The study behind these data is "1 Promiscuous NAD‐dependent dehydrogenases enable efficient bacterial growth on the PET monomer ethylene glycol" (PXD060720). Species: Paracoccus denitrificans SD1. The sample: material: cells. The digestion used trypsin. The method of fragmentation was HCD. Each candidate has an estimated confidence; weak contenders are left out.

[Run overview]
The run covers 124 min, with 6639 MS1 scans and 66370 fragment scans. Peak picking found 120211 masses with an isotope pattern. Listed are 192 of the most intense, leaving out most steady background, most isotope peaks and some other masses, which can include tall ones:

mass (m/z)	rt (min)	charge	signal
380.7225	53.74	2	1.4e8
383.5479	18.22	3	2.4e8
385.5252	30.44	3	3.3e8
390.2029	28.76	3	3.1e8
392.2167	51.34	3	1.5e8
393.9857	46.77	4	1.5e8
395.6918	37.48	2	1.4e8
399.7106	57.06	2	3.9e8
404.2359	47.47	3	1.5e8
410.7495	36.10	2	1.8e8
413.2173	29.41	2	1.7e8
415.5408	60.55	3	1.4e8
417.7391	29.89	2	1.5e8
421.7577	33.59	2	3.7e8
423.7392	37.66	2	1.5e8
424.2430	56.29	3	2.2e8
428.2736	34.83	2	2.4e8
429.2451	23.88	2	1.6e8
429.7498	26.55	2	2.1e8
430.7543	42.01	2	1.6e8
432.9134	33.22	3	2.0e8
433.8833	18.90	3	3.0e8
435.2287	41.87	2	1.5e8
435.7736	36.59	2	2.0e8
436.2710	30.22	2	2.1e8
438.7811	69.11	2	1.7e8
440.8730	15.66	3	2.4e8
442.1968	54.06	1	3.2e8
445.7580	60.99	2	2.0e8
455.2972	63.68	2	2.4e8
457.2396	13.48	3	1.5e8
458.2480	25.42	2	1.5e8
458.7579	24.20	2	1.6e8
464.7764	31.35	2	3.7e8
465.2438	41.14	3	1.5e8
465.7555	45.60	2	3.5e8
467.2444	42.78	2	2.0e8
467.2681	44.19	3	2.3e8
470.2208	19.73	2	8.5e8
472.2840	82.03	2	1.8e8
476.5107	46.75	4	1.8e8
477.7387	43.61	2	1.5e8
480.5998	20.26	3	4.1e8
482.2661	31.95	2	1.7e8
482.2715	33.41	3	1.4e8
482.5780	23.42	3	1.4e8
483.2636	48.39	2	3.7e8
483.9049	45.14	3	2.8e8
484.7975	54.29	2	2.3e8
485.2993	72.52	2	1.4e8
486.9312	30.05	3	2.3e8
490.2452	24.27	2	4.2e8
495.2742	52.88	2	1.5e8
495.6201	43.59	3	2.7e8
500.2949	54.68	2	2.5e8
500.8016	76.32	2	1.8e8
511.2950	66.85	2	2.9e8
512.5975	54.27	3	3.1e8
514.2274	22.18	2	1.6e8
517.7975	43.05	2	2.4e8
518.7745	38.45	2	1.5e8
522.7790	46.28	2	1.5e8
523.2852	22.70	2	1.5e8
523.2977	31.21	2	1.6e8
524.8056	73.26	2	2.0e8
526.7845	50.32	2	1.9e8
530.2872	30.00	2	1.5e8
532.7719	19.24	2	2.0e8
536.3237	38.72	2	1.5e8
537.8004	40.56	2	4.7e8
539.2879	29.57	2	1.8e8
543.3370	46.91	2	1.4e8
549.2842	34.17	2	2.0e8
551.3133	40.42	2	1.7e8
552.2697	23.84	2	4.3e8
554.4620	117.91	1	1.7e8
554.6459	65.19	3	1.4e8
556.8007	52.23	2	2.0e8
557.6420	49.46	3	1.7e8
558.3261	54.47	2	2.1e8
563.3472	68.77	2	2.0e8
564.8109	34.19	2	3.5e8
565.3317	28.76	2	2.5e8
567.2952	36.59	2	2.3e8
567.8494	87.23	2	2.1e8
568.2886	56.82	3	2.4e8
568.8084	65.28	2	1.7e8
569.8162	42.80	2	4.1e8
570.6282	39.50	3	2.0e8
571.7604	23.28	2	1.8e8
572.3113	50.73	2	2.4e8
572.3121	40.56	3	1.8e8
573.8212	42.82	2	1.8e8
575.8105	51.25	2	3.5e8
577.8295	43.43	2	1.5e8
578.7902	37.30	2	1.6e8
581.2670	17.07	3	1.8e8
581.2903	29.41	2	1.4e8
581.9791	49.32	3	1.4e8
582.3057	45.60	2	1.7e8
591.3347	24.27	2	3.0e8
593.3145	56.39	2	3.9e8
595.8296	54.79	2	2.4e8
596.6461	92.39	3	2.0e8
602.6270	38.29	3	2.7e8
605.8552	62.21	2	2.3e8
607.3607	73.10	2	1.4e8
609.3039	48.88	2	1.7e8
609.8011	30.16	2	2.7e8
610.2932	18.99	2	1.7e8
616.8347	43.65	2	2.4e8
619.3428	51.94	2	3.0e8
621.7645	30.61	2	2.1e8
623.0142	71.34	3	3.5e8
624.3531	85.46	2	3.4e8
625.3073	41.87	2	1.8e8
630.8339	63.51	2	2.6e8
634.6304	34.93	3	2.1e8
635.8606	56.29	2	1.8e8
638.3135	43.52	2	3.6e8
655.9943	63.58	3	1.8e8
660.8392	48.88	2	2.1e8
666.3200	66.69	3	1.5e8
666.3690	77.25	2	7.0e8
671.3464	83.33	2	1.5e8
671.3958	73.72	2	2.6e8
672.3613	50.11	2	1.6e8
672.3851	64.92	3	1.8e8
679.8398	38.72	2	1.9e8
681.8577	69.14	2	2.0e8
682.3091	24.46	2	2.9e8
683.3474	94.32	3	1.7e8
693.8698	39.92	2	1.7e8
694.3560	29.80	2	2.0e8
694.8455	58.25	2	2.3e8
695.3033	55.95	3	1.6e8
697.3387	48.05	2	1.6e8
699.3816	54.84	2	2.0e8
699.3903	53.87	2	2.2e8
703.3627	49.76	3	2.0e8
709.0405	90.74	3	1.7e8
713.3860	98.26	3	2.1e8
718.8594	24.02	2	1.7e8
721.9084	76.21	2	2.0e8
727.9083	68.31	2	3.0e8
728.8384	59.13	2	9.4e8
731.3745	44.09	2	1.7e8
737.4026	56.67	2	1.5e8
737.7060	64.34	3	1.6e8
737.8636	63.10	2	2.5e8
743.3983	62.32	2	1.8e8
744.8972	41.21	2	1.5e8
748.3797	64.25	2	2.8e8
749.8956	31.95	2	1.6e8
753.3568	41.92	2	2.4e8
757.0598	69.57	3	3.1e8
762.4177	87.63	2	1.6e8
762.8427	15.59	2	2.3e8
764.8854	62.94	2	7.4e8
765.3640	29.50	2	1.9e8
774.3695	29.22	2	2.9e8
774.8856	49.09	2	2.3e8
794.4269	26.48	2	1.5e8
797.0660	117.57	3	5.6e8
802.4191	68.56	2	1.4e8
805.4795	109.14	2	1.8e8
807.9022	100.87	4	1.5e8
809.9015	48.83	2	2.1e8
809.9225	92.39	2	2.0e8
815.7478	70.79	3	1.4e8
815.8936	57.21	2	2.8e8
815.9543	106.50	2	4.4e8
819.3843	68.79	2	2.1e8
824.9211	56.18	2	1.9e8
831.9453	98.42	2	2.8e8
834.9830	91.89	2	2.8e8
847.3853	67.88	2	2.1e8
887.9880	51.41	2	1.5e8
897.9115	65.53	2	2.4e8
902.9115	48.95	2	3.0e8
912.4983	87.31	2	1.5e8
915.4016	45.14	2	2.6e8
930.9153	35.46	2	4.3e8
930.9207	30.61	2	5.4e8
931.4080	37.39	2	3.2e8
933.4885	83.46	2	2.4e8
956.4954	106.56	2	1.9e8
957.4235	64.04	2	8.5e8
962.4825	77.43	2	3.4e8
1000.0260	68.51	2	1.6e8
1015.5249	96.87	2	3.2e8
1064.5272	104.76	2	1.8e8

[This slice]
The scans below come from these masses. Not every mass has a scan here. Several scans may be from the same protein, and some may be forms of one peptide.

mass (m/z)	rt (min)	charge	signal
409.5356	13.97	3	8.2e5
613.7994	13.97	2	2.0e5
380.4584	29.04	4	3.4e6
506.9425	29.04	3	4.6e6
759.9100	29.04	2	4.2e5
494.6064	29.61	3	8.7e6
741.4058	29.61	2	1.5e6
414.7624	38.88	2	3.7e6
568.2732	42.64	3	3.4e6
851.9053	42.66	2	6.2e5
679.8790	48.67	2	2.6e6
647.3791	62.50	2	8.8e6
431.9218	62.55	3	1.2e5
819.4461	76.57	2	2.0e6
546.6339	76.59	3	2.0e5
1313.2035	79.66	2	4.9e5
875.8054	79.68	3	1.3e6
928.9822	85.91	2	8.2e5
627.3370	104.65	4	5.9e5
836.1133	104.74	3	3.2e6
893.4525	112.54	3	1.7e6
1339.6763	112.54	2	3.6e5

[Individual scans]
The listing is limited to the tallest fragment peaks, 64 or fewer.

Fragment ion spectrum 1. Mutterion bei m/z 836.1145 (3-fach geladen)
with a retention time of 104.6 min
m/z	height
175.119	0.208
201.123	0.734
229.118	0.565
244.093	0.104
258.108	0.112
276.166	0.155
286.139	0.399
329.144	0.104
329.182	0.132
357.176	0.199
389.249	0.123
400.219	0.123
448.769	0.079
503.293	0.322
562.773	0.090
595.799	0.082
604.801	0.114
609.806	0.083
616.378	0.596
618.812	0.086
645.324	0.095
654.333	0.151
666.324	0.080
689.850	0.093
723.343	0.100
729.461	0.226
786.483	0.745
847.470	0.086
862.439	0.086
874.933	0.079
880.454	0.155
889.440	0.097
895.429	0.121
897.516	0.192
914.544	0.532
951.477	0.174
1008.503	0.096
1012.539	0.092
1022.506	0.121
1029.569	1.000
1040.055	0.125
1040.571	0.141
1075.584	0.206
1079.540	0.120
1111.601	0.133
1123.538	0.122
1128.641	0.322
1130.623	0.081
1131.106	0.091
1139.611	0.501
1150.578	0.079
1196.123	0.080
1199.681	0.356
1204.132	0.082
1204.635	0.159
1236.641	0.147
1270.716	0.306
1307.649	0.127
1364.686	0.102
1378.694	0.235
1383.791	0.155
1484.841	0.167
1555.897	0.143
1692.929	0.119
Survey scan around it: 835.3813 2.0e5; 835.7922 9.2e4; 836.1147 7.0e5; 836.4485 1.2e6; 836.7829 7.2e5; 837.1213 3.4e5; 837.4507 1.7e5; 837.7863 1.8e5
Best hit: VEGAAGETVHATIAAVDQGILNLTR (99%)
Protein: Alpha-2-macroglobulin domain protein (Pden_2364, A1B4L0)
Ion assignments:
* 175.12 = y1
* 201.12 = a2
* 229.12 = b2
* 244.09 = int DQ
* 258.11 = int EGA
* 276.17 = y2
* 286.14 = b3
* 329.14 = int EGAA
* 329.18 = a4
* 357.18 = b4
* 389.25 = y3
* 448.77 = y8-18^2+
* 503.29 = y4
* 609.81 = b13-18^2+
* 616.38 = y5
* 618.81 = b13^2+
* 645.32 = b14-18^2+
* 654.33 = b14^2+
* 689.85 = b15^2+
* 729.46 = y6
* 786.48 = y7
* 889.44 = b19^2+
* 897.52 = y8-17
* 914.54 = y8
* 1012.54 = y9-17
* 1029.57 = y9
* 1040.06 = y20^2+
* 1075.58 = y21^2+
* 1111.60 = y10-17
* 1123.54 = b12
* 1128.64 = y10
* 1131.11 = y23-17^2+
* 1139.61 = y23^2+
* 1199.68 = y11
* 1204.13 = y24^2+
* 1204.64 = y24^2+ iso1
* 1270.72 = y12
* 1307.65 = b14
* 1378.69 = b15
* 1383.79 = y13
* 1484.84 = y14
* 1555.90 = y15
* 1692.93 = y16

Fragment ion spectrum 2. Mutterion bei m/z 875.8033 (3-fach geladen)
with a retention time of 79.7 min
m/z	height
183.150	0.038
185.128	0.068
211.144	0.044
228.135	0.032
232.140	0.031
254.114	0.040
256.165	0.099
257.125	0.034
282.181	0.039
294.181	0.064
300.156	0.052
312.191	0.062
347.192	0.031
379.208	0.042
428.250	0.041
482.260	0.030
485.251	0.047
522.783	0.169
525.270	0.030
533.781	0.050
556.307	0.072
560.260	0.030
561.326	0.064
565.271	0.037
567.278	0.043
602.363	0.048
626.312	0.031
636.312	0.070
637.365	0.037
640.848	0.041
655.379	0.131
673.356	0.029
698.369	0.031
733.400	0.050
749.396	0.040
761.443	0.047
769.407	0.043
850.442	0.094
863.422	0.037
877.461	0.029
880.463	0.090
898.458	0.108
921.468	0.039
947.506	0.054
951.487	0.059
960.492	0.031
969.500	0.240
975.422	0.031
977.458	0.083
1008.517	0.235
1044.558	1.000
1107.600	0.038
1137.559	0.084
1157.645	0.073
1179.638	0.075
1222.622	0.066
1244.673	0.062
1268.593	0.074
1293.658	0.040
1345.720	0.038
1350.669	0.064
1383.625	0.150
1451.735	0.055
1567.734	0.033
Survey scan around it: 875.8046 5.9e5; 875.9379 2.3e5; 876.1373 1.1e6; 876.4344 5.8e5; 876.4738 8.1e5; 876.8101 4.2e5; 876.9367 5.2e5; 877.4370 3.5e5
Best hit: LSVQQVGGEAPLTTSLPADTVTLAEK (99%)
Protein: Alpha-2-macroglobulin domain protein (Pden_2364, A1B4L0)
Ion assignments:
* 183.15 = int PL-28
* 185.13 = int LA
* 211.14 = int PL
* 228.14 = int VQ
* 257.13 = int QQ
* 282.18 = b3-18
* 294.18 = int PLT-18
* 312.19 = int PLT
* 347.19 = y3
* 428.25 = b4
* 522.78 = y10^2+
* 556.31 = b5
* 561.33 = y5
* 637.37 = b6-18
* 655.38 = b6
* 673.36 = y13^2+
* 761.44 = y7
* 880.46 = b9-18
* 898.46 = b9
* 947.51 = y9
* 951.49 = b10-18
* 969.50 = b10
* 1044.56 = y10
* 1157.65 = y11
* 1179.64 = b12
* 1244.67 = y12
* 1345.72 = y13
* 1451.74 = b15-17
Apparently also in the isolation window: GLETGADVQFMGLTVGR (2+), giving y2 232.14, b3 300.16, y6 602.36, y7 733.40, y10 1107.60, y11 1222.62, y12 1293.66

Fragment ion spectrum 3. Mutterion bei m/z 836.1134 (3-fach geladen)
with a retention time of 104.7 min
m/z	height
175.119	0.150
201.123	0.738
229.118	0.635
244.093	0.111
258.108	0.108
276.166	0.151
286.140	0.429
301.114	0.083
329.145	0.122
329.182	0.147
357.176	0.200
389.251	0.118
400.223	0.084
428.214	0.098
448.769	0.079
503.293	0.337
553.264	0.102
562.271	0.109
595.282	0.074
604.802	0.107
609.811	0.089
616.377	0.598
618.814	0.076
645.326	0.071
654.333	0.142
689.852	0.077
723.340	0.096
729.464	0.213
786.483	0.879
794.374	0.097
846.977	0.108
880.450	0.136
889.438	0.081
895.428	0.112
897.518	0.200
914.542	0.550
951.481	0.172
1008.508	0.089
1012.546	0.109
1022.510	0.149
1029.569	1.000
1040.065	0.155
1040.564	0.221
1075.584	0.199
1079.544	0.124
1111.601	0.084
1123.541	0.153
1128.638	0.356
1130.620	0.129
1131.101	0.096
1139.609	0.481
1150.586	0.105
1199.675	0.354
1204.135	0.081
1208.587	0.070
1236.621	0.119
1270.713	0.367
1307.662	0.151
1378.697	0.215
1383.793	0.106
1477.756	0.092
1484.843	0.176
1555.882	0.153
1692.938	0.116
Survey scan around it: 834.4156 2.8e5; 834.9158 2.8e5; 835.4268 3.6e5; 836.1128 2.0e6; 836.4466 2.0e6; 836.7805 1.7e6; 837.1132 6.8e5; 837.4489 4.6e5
Same precursor as scan 1 and at about the same time. Shared peaks include that scan's y13, y14, y15, y16, y20^2+, y21^2+, y23^2+ and y24^2+.
Best hit: VEGAAGETVHATIAAVDQGILNLTR (99%)
Protein: Alpha-2-macroglobulin domain protein (Pden_2364, A1B4L0)
Ion assignments:
* 175.12 = y1
* 201.12 = a2
* 229.12 = b2
* 244.09 = int DQ
* 258.11 = int EGA
* 276.17 = y2
* 286.14 = b3
* 301.11 = int DQG
* 329.15 = int EGAA
* 329.18 = a4
* 357.18 = b4
* 389.25 = y3
* 428.21 = b5
* 448.77 = y8-18^2+
* 503.29 = y4
* 553.26 = b12-18^2+
* 562.27 = b12^2+
* 609.81 = b13-18^2+
* 616.38 = y5
* 618.81 = b13^2+
* 645.33 = b14-18^2+
* 654.33 = b14^2+
* 689.85 = b15^2+
* 729.46 = y6
* 786.48 = y7
* 846.98 = y16^2+
* 889.44 = b19^2+
* 897.52 = y8-17
* 914.54 = y8
* 1012.55 = y9-17
* 1029.57 = y9
* 1040.07 = y20^2+
* 1040.56 = y20^2+ iso1
* 1075.58 = y21^2+
* 1111.60 = y10-17
* 1123.54 = b12
* 1128.64 = y10
* 1131.10 = y23-17^2+
* 1139.61 = y23^2+
* 1199.68 = y11
* 1204.14 = y24^2+
* 1236.62 = b13
* 1270.71 = y12
* 1307.66 = b14
* 1378.70 = b15
* 1383.79 = y13
* 1477.76 = b16
* 1484.84 = y14
* 1555.88 = y15
* 1692.94 = y16

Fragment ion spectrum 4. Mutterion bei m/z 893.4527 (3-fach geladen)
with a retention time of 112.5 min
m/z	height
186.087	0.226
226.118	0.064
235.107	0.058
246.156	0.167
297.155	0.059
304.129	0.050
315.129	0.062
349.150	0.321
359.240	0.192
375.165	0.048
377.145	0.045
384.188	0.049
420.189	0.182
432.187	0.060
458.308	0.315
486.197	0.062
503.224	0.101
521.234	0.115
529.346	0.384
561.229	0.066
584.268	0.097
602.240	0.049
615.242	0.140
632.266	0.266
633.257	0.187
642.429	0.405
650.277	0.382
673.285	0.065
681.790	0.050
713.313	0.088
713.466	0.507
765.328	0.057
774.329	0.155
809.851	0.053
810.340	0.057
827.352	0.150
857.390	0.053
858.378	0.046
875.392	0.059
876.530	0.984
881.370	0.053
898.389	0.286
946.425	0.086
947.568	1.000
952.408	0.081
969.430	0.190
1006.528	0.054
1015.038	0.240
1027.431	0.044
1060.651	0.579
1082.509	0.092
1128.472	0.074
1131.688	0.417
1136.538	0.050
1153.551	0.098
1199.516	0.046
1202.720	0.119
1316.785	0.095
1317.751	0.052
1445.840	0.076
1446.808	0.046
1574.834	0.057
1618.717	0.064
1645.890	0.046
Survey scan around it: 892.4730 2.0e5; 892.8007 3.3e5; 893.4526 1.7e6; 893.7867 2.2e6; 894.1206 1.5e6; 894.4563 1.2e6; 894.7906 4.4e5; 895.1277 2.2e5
Best hit: ANYATEPGAASAEENAALAYALAVLAR (99%)
Protein: Alpha-2-macroglobulin domain protein (Pden_2364, A1B4L0)
Ion assignments:
* 186.09 = b2
* 226.12 = int PGA
* 235.11 = int YA
* 246.16 = y2
* 297.16 = int PGAA
* 315.13 = int ENA
* 349.15 = b3
* 359.24 = y3
* 384.19 = int PGAAS
* 420.19 = b4
* 458.31 = y4
* 503.22 = b5-18
* 521.23 = b5
* 529.35 = y5
* 632.27 = b6-18
* 633.26 = b6-17
* 642.43 = y6
* 650.28 = b6
* 713.47 = y7
* 875.39 = b9
* 876.53 = y8
* 946.43 = b10
* 947.57 = y9
* 1006.53 = y21-17^2+
* 1015.04 = y21^2+
* 1060.65 = y10
* 1131.69 = y11
* 1202.72 = y12
* 1645.89 = y16

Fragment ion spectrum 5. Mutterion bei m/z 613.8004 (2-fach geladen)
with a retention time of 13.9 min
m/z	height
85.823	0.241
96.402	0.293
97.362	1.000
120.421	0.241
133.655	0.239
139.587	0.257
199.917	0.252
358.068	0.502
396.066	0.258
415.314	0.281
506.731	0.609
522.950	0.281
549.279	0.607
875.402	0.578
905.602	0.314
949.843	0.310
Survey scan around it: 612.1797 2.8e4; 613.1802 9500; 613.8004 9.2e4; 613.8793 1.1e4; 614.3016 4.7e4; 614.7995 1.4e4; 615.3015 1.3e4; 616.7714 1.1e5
Best hit: LTHASGPAGEMR (60%)
Protein: Alpha-2-macroglobulin domain protein (Pden_2364, A1B4L0), if the peptide is right
Ion assignments:
* 506.73 = y10^2+
* 549.28 = b6-18
* 875.40 = y9

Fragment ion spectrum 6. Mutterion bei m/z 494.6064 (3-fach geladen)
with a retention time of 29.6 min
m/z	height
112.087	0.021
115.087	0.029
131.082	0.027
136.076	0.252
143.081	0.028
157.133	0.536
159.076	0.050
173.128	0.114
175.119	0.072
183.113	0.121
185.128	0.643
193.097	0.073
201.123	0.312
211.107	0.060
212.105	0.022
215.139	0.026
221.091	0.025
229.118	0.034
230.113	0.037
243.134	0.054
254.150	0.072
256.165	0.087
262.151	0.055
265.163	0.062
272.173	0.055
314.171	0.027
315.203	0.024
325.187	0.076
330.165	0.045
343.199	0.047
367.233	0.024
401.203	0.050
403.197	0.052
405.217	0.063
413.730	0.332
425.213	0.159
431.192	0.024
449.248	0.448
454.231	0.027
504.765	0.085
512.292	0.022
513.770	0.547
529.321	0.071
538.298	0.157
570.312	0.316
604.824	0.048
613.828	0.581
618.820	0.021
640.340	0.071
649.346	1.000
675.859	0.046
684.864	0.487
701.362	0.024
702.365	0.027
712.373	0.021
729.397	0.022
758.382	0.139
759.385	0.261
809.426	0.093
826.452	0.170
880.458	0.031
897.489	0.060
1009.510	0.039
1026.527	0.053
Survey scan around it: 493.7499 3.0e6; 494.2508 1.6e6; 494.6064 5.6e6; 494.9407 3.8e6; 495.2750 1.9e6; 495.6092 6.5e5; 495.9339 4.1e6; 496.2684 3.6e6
Best hit: LAASIEAPAETRPR (99%)
Protein: Alpha-2-macroglobulin domain protein (Pden_2364, A1B4L0)
Ion assignments:
* 112.09 = Imm-R-17
* 115.09 = int AA-28
* 131.08 = int AS-28
* 143.08 = int AA
* 157.13 = a2
* 159.08 = int AS
* 173.13 = int SI-28
* 175.12 = y1
* 183.11 = int SI-18
* 185.13 = b2
* 201.12 = int SI
* 212.11 = int AAS-18
* 215.14 = int IE-28
* 230.11 = int AAS
* 243.13 = int IE
* 256.17 = b3
* 265.16 = y4^2+
* 272.17 = y2
* 314.17 = int IEA
* 315.20 = a4
* 325.19 = b4-18
* 330.17 = int SIE
* 343.20 = b4
* 401.20 = int ASIE
* 405.22 = y7-17^2+
* 413.73 = y7^2+
* 449.25 = y8^2+
* 504.77 = y9-18^2+
* 512.29 = y4-17
* 513.77 = y9^2+
* 529.32 = y4
* 570.31 = y10^2+
* 604.82 = y11-18^2+
* 613.83 = y11^2+
* 640.34 = y12-18^2+
* 649.35 = y12^2+
* 675.86 = y13-18^2+
* 684.86 = y13^2+
* 712.37 = y6-17
* 729.40 = y6
* 809.43 = y7-17
* 826.45 = y7
* 880.46 = y8-17
* 897.49 = y8
* 1009.51 = y9-17
* 1026.53 = y9
Apparently also in the isolation window: EVGYIYSR (2+), giving b2 229.12, y2 262.15, y3 425.21, y4 538.30, y5 701.36, y6 758.38

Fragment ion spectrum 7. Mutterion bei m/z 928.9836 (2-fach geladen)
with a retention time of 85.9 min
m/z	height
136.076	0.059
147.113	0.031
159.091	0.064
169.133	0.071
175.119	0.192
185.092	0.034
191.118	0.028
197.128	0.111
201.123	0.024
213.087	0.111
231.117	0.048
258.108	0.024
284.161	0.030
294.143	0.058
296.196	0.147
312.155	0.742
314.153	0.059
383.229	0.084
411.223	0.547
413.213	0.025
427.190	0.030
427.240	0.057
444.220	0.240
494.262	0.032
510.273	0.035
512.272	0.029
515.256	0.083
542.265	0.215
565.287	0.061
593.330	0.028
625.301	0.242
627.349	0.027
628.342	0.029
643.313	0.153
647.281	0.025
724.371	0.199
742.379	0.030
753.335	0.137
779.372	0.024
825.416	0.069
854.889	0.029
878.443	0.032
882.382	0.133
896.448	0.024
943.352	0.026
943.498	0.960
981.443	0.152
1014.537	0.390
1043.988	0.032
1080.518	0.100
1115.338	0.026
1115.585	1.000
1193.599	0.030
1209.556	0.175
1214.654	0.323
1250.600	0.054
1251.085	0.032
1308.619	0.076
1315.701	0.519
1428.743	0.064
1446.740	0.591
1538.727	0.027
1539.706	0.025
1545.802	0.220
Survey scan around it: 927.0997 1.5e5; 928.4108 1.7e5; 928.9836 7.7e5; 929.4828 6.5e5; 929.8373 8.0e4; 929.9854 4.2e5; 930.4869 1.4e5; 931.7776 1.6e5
Best hit: DPVVMTVTAPAFLAPGDR (99%)
Protein: Alpha-2-macroglobulin domain protein (Pden_2364, A1B4L0)
Ion assignments:
* 169.13 = int PV-28
* 175.12 = y1
* 185.09 = a2
* 197.13 = int PV
* 201.12 = int TV
* 213.09 = b2
* 231.12 = int VM
* 284.16 = a3
* 294.14 = b3-18
* 296.20 = int PVV
* 312.16 = b3
* 383.23 = a4
* 411.22 = b4
* 427.19 = y4-17
* 427.24 = int PVVM
* 444.22 = y4
* 515.26 = y5
* 542.27 = b5
* 625.30 = b6-18
* 627.35 = int PVVMTV
* 628.34 = y6
* 643.31 = b6
* 724.37 = b7-18
* 742.38 = b7
* 825.42 = b8-18
* 896.45 = b9-18
* 943.50 = y9
* 1014.54 = y10
* 1115.59 = y11
* 1214.65 = y12
* 1315.70 = y13
* 1428.74 = y14-18
* 1446.74 = y14
* 1545.80 = y15

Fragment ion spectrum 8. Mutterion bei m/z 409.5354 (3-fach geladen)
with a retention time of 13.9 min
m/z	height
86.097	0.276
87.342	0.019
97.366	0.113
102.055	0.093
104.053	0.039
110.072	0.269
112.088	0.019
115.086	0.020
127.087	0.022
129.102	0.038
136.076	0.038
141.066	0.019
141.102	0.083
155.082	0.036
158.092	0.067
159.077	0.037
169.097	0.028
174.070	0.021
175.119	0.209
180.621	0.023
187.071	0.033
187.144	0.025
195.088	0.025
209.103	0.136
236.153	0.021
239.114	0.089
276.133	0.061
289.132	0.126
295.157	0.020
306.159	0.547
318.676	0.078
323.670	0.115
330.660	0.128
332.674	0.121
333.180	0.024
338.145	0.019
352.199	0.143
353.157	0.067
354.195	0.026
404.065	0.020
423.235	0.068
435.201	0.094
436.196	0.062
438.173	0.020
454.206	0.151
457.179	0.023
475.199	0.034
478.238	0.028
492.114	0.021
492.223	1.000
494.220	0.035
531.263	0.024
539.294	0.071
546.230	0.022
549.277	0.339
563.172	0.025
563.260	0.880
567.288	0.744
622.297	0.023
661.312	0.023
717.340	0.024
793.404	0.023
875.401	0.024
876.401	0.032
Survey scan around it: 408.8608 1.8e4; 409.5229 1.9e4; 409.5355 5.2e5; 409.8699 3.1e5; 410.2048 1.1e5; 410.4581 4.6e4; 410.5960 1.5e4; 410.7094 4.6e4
Best hit: LTHASGPAGEMR (99%)
Protein: Alpha-2-macroglobulin domain protein (Pden_2364, A1B4L0)
Ion assignments:
* 86.10 = Imm-L/I
* 102.06 = Imm-E
* 104.05 = Imm-M
* 110.07 = Imm-H
* 112.09 = Imm-R-17
* 127.09 = int GP-28
* 141.07 = int AS-18
* 141.10 = int PA-28
* 155.08 = int GP
* 158.09 = y1-17
* 159.08 = int AS
* 169.10 = int PA
* 175.12 = y1
* 187.07 = int GE
* 187.14 = a2
* 209.10 = int HA
* 239.11 = int TH
* 289.13 = y2-17
* 306.16 = y2
* 323.67 = b7-18^2+
* 330.66 = y6^2+
* 332.67 = b7^2+
* 352.20 = b3
* 353.16 = int HASG
* 423.24 = b4
* 435.20 = y3
* 475.20 = y4-17
* 492.22 = y4
* 539.29 = a6
* 546.23 = y5-17
* 549.28 = b6-18
* 563.26 = y5
* 567.29 = b6
* 717.34 = y7
* 875.40 = y9

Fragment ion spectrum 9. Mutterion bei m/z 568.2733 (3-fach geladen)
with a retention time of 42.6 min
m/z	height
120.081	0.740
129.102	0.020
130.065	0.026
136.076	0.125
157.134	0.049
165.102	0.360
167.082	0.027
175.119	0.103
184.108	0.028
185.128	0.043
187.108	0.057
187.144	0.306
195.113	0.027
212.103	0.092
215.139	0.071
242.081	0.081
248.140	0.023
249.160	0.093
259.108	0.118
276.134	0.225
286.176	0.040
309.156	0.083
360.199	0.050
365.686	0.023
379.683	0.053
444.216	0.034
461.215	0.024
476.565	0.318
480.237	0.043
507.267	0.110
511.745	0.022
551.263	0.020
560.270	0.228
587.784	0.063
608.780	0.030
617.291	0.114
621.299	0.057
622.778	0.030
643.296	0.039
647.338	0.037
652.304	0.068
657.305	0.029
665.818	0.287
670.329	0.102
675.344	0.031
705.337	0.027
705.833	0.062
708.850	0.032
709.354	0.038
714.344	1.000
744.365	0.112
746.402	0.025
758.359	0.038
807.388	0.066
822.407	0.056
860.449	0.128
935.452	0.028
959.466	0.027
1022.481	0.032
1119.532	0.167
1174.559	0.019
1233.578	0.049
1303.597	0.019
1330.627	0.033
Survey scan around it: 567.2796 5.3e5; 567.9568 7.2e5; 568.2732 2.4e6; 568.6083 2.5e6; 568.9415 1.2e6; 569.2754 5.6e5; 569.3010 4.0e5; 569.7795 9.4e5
Best hit: FQPPNPSQHYFGQR (99%)
Protein: Alpha-2-macroglobulin domain protein (Pden_2364, A1B4L0)
Ion assignments:
* 120.08 = Imm-F
* 136.08 = Imm-Y
* 175.12 = y1
* 184.11 = int PN-28
* 195.11 = int PP
* 212.10 = int PN
* 248.14 = a2
* 259.11 = b2-17
* 276.13 = b2
* 309.16 = int PPN
* 360.20 = y3
* 444.22 = y11^3+
* 476.57 = y12^3+
* 507.27 = y4
* 511.75 = y8^2+
* 551.26 = y9-18^2+
* 560.27 = y9^2+
* 608.78 = y10-17^2+
* 617.29 = y10^2+
* 621.30 = int PPNPSQ
* 657.31 = y11-17^2+
* 665.82 = y11^2+
* 670.33 = y5
* 705.34 = y12-18^2+
* 705.83 = y12-17^2+
* 714.34 = y12^2+
* 807.39 = y6
* 935.45 = y7
* 1022.48 = y8
* 1119.53 = y9
* 1233.58 = y10
* 1330.63 = y11

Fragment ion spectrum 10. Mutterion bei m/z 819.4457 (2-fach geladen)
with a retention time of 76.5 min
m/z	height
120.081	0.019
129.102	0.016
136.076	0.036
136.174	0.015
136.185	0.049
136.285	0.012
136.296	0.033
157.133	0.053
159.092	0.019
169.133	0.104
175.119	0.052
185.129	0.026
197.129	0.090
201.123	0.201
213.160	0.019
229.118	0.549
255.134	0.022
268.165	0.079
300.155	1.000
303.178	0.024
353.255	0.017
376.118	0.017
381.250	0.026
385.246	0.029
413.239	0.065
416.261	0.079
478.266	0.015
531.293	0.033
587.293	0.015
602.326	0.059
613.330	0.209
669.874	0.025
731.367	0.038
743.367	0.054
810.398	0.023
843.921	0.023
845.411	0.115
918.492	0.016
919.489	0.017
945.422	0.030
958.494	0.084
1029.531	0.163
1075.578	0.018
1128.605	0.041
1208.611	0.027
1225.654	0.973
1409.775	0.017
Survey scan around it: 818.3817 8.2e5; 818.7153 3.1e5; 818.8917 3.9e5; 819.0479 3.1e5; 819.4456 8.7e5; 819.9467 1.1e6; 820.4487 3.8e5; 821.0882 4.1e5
Best hit: DIAIPVALNEADIQR (99%)
Protein: Alpha-2-macroglobulin domain protein (Pden_2364, A1B4L0)
Ion assignments:
* 157.13 = int IA-28
* 169.13 = int PV-28
* 175.12 = y1
* 185.13 = int IA
* 197.13 = int PV
* 201.12 = a2
* 229.12 = b2
* 268.17 = int PVA
* 300.16 = b3
* 303.18 = y2
* 381.25 = int AIPV
* 385.25 = a4
* 413.24 = b4
* 416.26 = y3
* 531.29 = y4
* 602.33 = y5
* 613.33 = y11^2+
* 669.87 = y12^2+
* 731.37 = y6
* 845.41 = y7
* 958.49 = y8
* 1029.53 = y9
* 1128.61 = y10
* 1225.65 = y11
* 1409.78 = y13

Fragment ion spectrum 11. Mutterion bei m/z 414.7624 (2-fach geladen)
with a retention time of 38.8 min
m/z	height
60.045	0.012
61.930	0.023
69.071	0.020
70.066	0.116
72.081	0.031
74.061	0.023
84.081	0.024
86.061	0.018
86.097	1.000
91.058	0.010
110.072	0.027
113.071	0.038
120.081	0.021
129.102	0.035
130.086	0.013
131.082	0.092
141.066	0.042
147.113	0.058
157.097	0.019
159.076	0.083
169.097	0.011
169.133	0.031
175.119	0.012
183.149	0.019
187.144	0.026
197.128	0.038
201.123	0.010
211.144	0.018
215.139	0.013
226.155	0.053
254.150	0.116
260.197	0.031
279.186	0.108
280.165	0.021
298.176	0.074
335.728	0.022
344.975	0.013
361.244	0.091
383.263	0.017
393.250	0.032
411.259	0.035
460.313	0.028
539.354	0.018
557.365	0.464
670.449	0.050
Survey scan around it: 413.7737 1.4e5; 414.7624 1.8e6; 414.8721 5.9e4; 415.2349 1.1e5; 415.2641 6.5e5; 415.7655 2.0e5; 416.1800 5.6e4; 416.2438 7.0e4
Best hit: GTIPVTLK (99%)
Protein: Alpha-2-macroglobulin domain protein (Pden_2364, A1B4L0)
Ion assignments:
* 70.07 = Imm-P
* 72.08 = Imm-V
* 74.06 = Imm-T
* 84.08 = Imm-K-17
* 86.10 = Imm-L/I
* 129.10 = y1-18
* 130.09 = y1-17
* 131.08 = a2
* 141.07 = b2-18
* 147.11 = y1
* 159.08 = b2
* 169.13 = int PV-28
* 183.15 = int IP-28
* 187.14 = int TI-28
* 197.13 = int PV
* 201.12 = int VT
* 211.14 = int IP
* 215.14 = int TI
* 254.15 = b3-18
* 260.20 = y2
* 279.19 = y5^2+
* 280.17 = int PVT-18
* 298.18 = int PVT
* 335.73 = y6^2+
* 361.24 = y3
* 411.26 = int TIPV
* 460.31 = y4
* 539.35 = y5-18
* 557.37 = y5
* 670.45 = y6

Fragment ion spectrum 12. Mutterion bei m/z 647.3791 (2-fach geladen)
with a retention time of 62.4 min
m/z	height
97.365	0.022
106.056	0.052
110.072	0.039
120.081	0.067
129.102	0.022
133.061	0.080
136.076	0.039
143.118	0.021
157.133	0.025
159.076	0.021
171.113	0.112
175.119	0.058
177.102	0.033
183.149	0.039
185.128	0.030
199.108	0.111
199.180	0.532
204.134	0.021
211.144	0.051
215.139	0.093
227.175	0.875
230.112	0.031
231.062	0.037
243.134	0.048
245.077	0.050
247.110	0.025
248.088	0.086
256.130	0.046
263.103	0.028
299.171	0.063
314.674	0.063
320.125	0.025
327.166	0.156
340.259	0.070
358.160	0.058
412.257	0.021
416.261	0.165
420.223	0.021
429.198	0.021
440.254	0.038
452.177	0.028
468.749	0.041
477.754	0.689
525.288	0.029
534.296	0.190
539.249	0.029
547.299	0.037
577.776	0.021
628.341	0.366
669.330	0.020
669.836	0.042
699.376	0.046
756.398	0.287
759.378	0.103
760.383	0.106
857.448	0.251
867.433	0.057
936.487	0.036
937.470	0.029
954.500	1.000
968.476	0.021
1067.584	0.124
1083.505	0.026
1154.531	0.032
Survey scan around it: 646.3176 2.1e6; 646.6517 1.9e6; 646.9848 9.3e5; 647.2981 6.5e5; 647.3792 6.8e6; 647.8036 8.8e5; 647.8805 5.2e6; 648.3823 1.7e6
Best hit: LILPTGAPDGALR (99%)
Protein: Alpha-2-macroglobulin domain protein (Pden_2364, A1B4L0)
Ion assignments:
* 157.13 = int AL-28
* 159.08 = int TG
* 171.11 = int PT-28
* 175.12 = y1
* 183.15 = int LP-28
* 185.13 = int AL
* 199.11 = int PT
* 199.18 = a2
* 211.14 = int LP
* 227.18 = b2
* 230.11 = int TGA
* 256.13 = int PTG
* 314.67 = y6^2+
* 327.17 = int PTGA
* 340.26 = b3
* 416.26 = y4
* 420.22 = y9-18^2+
* 468.75 = y10-18^2+
* 477.75 = y10^2+
* 525.29 = y11-18^2+
* 534.30 = y11^2+
* 539.25 = int PTGAPD
* 628.34 = y6
* 699.38 = y7
* 756.40 = y8
* 857.45 = y9
* 936.49 = y10-18
* 937.47 = y10-17
* 954.50 = y10
* 1067.58 = y11

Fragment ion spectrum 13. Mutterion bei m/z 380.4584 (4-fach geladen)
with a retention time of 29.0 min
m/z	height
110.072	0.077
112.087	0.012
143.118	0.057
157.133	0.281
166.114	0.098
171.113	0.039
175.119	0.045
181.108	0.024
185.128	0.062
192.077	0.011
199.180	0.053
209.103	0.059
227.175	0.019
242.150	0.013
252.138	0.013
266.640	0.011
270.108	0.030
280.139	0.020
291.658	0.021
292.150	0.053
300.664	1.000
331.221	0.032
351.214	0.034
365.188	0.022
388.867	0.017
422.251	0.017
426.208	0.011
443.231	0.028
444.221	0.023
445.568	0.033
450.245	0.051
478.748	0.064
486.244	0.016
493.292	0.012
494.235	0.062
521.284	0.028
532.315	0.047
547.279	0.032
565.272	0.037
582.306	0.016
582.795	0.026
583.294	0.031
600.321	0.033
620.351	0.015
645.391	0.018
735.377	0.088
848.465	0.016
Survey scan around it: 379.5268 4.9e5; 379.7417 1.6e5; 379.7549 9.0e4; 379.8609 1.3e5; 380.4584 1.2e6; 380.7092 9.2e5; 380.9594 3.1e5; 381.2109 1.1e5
Best hit: ALGLAHAAVDPGDRR (99%)
Protein: Alpha-2-macroglobulin domain protein (Pden_2364, A1B4L0)
Ion assignments:
* 110.07 = Imm-H
* 112.09 = Imm-R-17
* 143.12 = int LG-28
* 157.13 = a2
* 166.11 = y2^2+
* 171.11 = int LG
* 175.12 = y1
* 181.11 = int AH-28
* 185.13 = b2
* 209.10 = int AH
* 242.15 = b3
* 252.14 = y4^2+
* 270.11 = int DPG
* 280.14 = int AHA
* 291.66 = y5-18^2+
* 292.15 = y5-17^2+
* 300.66 = y5^2+
* 331.22 = y2
* 365.19 = y10^3+
* 388.87 = y11^3+
* 426.21 = int PGDR
* 443.23 = y8^2+
* 445.57 = y13^3+
* 478.75 = y9^2+
* 486.24 = y4-17
* 547.28 = y10^2+
* 582.31 = y5-18
* 582.80 = y11^2+
* 583.29 = y5-17
* 600.32 = y5

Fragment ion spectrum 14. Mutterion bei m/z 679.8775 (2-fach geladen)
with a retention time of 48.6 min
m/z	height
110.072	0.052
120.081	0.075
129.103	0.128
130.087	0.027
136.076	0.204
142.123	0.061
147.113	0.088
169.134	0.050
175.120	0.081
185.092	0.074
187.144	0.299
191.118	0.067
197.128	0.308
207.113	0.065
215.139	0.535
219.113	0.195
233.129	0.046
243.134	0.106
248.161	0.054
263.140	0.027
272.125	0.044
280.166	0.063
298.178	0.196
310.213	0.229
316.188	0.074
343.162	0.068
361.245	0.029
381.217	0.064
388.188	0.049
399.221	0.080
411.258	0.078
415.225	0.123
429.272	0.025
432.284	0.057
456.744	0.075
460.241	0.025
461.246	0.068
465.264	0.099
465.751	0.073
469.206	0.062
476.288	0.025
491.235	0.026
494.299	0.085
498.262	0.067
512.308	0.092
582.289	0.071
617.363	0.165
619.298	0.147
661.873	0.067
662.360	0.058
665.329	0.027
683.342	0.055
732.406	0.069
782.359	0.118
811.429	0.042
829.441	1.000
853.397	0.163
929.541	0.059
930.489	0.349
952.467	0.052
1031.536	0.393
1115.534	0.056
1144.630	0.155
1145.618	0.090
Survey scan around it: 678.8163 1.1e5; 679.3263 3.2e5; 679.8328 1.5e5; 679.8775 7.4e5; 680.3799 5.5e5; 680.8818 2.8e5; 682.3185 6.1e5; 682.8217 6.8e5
Best hit: LTLTTPDGQALTK (99%)
Protein: Alpha-2-macroglobulin domain protein (Pden_2364, A1B4L0)
Ion assignments:
* 129.10 = y1-18
* 130.09 = y1-17
* 147.11 = y1
* 187.14 = a2
* 197.13 = b2-18
* 215.14 = b2
* 248.16 = y2
* 298.18 = int TLT-18
* 310.21 = b3-18
* 316.19 = int TLT
* 361.25 = y3
* 411.26 = b4-18
* 415.23 = y8^2+
* 429.27 = b4
* 432.28 = y4
* 456.74 = y9-18^2+
* 465.75 = y9^2+
* 469.21 = int PDGQA
* 512.31 = b5-18
* 582.29 = int PDGQAL
* 617.36 = y6
* 811.43 = y8-18
* 829.44 = y8
* 930.49 = y9
* 1031.54 = y10
* 1144.63 = y11

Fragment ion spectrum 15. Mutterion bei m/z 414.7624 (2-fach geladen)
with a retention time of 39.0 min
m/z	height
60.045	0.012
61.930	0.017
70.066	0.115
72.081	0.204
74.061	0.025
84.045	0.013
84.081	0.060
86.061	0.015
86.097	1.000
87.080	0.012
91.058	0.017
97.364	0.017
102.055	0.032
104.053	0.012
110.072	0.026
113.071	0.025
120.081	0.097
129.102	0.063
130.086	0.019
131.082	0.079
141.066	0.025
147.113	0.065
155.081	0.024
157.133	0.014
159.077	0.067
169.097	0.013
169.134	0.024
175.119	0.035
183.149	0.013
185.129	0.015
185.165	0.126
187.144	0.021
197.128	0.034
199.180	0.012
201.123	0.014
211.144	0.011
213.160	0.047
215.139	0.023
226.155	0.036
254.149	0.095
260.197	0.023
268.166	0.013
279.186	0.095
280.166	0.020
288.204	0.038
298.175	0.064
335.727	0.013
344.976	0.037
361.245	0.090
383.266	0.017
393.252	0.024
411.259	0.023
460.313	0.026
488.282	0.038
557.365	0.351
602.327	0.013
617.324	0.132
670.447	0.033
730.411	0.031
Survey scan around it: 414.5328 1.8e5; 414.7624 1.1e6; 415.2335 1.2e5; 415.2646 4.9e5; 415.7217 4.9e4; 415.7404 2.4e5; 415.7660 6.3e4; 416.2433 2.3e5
The same precursor as scan 11 and at about the same time. The peaks in common include scan 11's y1, y2, y3, y4, y5, y5^2+, y6 and y6^2+.
Best hit: GTIPVTLK (99%)
Protein: Alpha-2-macroglobulin domain protein (Pden_2364, A1B4L0)
Ion assignments:
* 70.07 = Imm-P
* 72.08 = Imm-V
* 74.06 = Imm-T
* 84.08 = Imm-K-17
* 86.10 = Imm-L/I
* 129.10 = y1-18
* 130.09 = y1-17
* 131.08 = a2
* 141.07 = b2-18
* 147.11 = y1
* 159.08 = b2
* 169.13 = int PV-28
* 183.15 = int IP-28
* 187.14 = int TI-28
* 197.13 = int PV
* 201.12 = int VT
* 211.14 = int IP
* 215.14 = int TI
* 254.15 = b3-18
* 260.20 = y2
* 279.19 = y5^2+
* 280.17 = int PVT-18
* 298.18 = int PVT
* 335.73 = y6^2+
* 361.25 = y3
* 411.26 = int TIPV
* 460.31 = y4
* 557.37 = y5
* 670.45 = y6

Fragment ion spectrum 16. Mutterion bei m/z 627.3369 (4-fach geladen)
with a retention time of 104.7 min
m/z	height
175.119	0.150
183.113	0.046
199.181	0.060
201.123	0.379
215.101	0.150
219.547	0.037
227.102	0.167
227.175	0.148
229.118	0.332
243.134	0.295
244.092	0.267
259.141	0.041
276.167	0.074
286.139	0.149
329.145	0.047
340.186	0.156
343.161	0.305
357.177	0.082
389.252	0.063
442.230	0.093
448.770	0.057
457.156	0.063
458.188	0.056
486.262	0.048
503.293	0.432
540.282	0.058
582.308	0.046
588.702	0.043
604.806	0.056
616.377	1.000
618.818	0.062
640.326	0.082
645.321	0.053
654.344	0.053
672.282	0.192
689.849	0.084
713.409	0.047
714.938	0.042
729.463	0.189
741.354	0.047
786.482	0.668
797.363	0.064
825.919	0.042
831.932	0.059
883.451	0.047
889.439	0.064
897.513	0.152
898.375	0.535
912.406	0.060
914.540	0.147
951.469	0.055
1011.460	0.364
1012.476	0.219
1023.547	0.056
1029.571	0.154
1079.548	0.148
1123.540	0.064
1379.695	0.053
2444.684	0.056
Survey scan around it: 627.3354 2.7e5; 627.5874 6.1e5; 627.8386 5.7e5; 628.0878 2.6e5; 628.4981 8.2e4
Same neutral mass as scan 3, in a different charge state and at about the same time. Recurring here: scan 3's y2, y3, y4, y5, y6, y7, y8 and y9.
Best hit: VEGAAGETVHATIAAVDQGILNLTR (99%)
Protein: Alpha-2-macroglobulin domain protein (Pden_2364, A1B4L0)
Ion assignments:
* 175.12 = y1
* 199.18 = int IL-28
* 201.12 = a2
* 215.10 = int VD
* 227.18 = int IL
* 229.12 = b2
* 244.09 = int DQ
* 259.14 = y2-17
* 276.17 = y2
* 286.14 = b3
* 329.15 = int EGAA
* 343.16 = int VDQ
* 357.18 = b4
* 389.25 = y3
* 448.77 = y8-18^2+
* 486.26 = y4-17
* 503.29 = y4
* 616.38 = y5
* 618.82 = b13^2+
* 645.32 = b14-18^2+
* 689.85 = b15^2+
* 729.46 = y6
* 786.48 = y7
* 889.44 = b19^2+
* 897.51 = y8-17
* 914.54 = y8
* 1029.57 = y9
* 1123.54 = b12

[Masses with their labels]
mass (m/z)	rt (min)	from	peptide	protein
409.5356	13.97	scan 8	LTHASGPAGEMR	Alpha-2-macroglobulin domain protein (A1B4L0)
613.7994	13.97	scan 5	LTHASGPAGEMR (uncertain)	Alpha-2-macroglobulin domain protein (A1B4L0), if the peptide is right
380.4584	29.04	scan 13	ALGLAHAAVDPGDRR	Alpha-2-macroglobulin domain protein (A1B4L0)
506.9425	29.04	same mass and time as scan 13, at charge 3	ALGLAHAAVDPGDRR	Alpha-2-macroglobulin domain protein (A1B4L0)
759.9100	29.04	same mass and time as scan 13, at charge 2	ALGLAHAAVDPGDRR	Alpha-2-macroglobulin domain protein (A1B4L0)
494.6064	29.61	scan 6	LAASIEAPAETRPR	Alpha-2-macroglobulin domain protein (A1B4L0)
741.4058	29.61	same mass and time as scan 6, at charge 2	LAASIEAPAETRPR	Alpha-2-macroglobulin domain protein (A1B4L0)
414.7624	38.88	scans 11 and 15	GTIPVTLK	Alpha-2-macroglobulin domain protein (A1B4L0)
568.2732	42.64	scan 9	FQPPNPSQHYFGQR	Alpha-2-macroglobulin domain protein (A1B4L0)
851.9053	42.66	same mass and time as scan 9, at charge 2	FQPPNPSQHYFGQR	Alpha-2-macroglobulin domain protein (A1B4L0)
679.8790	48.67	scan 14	LTLTTPDGQALTK	Alpha-2-macroglobulin domain protein (A1B4L0)
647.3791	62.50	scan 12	LILPTGAPDGALR	Alpha-2-macroglobulin domain protein (A1B4L0)
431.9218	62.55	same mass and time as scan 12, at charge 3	LILPTGAPDGALR	Alpha-2-macroglobulin domain protein (A1B4L0)
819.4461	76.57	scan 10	DIAIPVALNEADIQR	Alpha-2-macroglobulin domain protein (A1B4L0)
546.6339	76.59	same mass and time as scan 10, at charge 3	DIAIPVALNEADIQR	Alpha-2-macroglobulin domain protein (A1B4L0)
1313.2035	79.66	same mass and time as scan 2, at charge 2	LSVQQVGGEAPLTTSLPADTVTLAEK	Alpha-2-macroglobulin domain protein (A1B4L0)
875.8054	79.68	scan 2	LSVQQVGGEAPLTTSLPADTVTLAEK	Alpha-2-macroglobulin domain protein (A1B4L0)
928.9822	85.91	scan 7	DPVVMTVTAPAFLAPGDR	Alpha-2-macroglobulin domain protein (A1B4L0)
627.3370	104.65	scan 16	VEGAAGETVHATIAAVDQGILNLTR	Alpha-2-macroglobulin domain protein (A1B4L0)
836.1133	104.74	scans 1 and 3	VEGAAGETVHATIAAVDQGILNLTR	Alpha-2-macroglobulin domain protein (A1B4L0)
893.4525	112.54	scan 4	ANYATEPGAASAEENAALAYALAVLAR	Alpha-2-macroglobulin domain protein (A1B4L0)
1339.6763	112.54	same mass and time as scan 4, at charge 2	ANYATEPGAASAEENAALAYALAVLAR	Alpha-2-macroglobulin domain protein (A1B4L0)

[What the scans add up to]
- Scans 1, 2, 3, 4, 6, 7, 8, 9, 10, 11, 12, 13, 14, 15 and 16: 12 peptides of Alpha-2-macroglobulin domain protein (Pden_2364, A1B4L0). These scans cover residues 1053-1128, 1141-1153, 1225-1242, 1249-1286, 1308-1335 and 1484-1510 of its 1833 residues. Scan 5 may belong here too.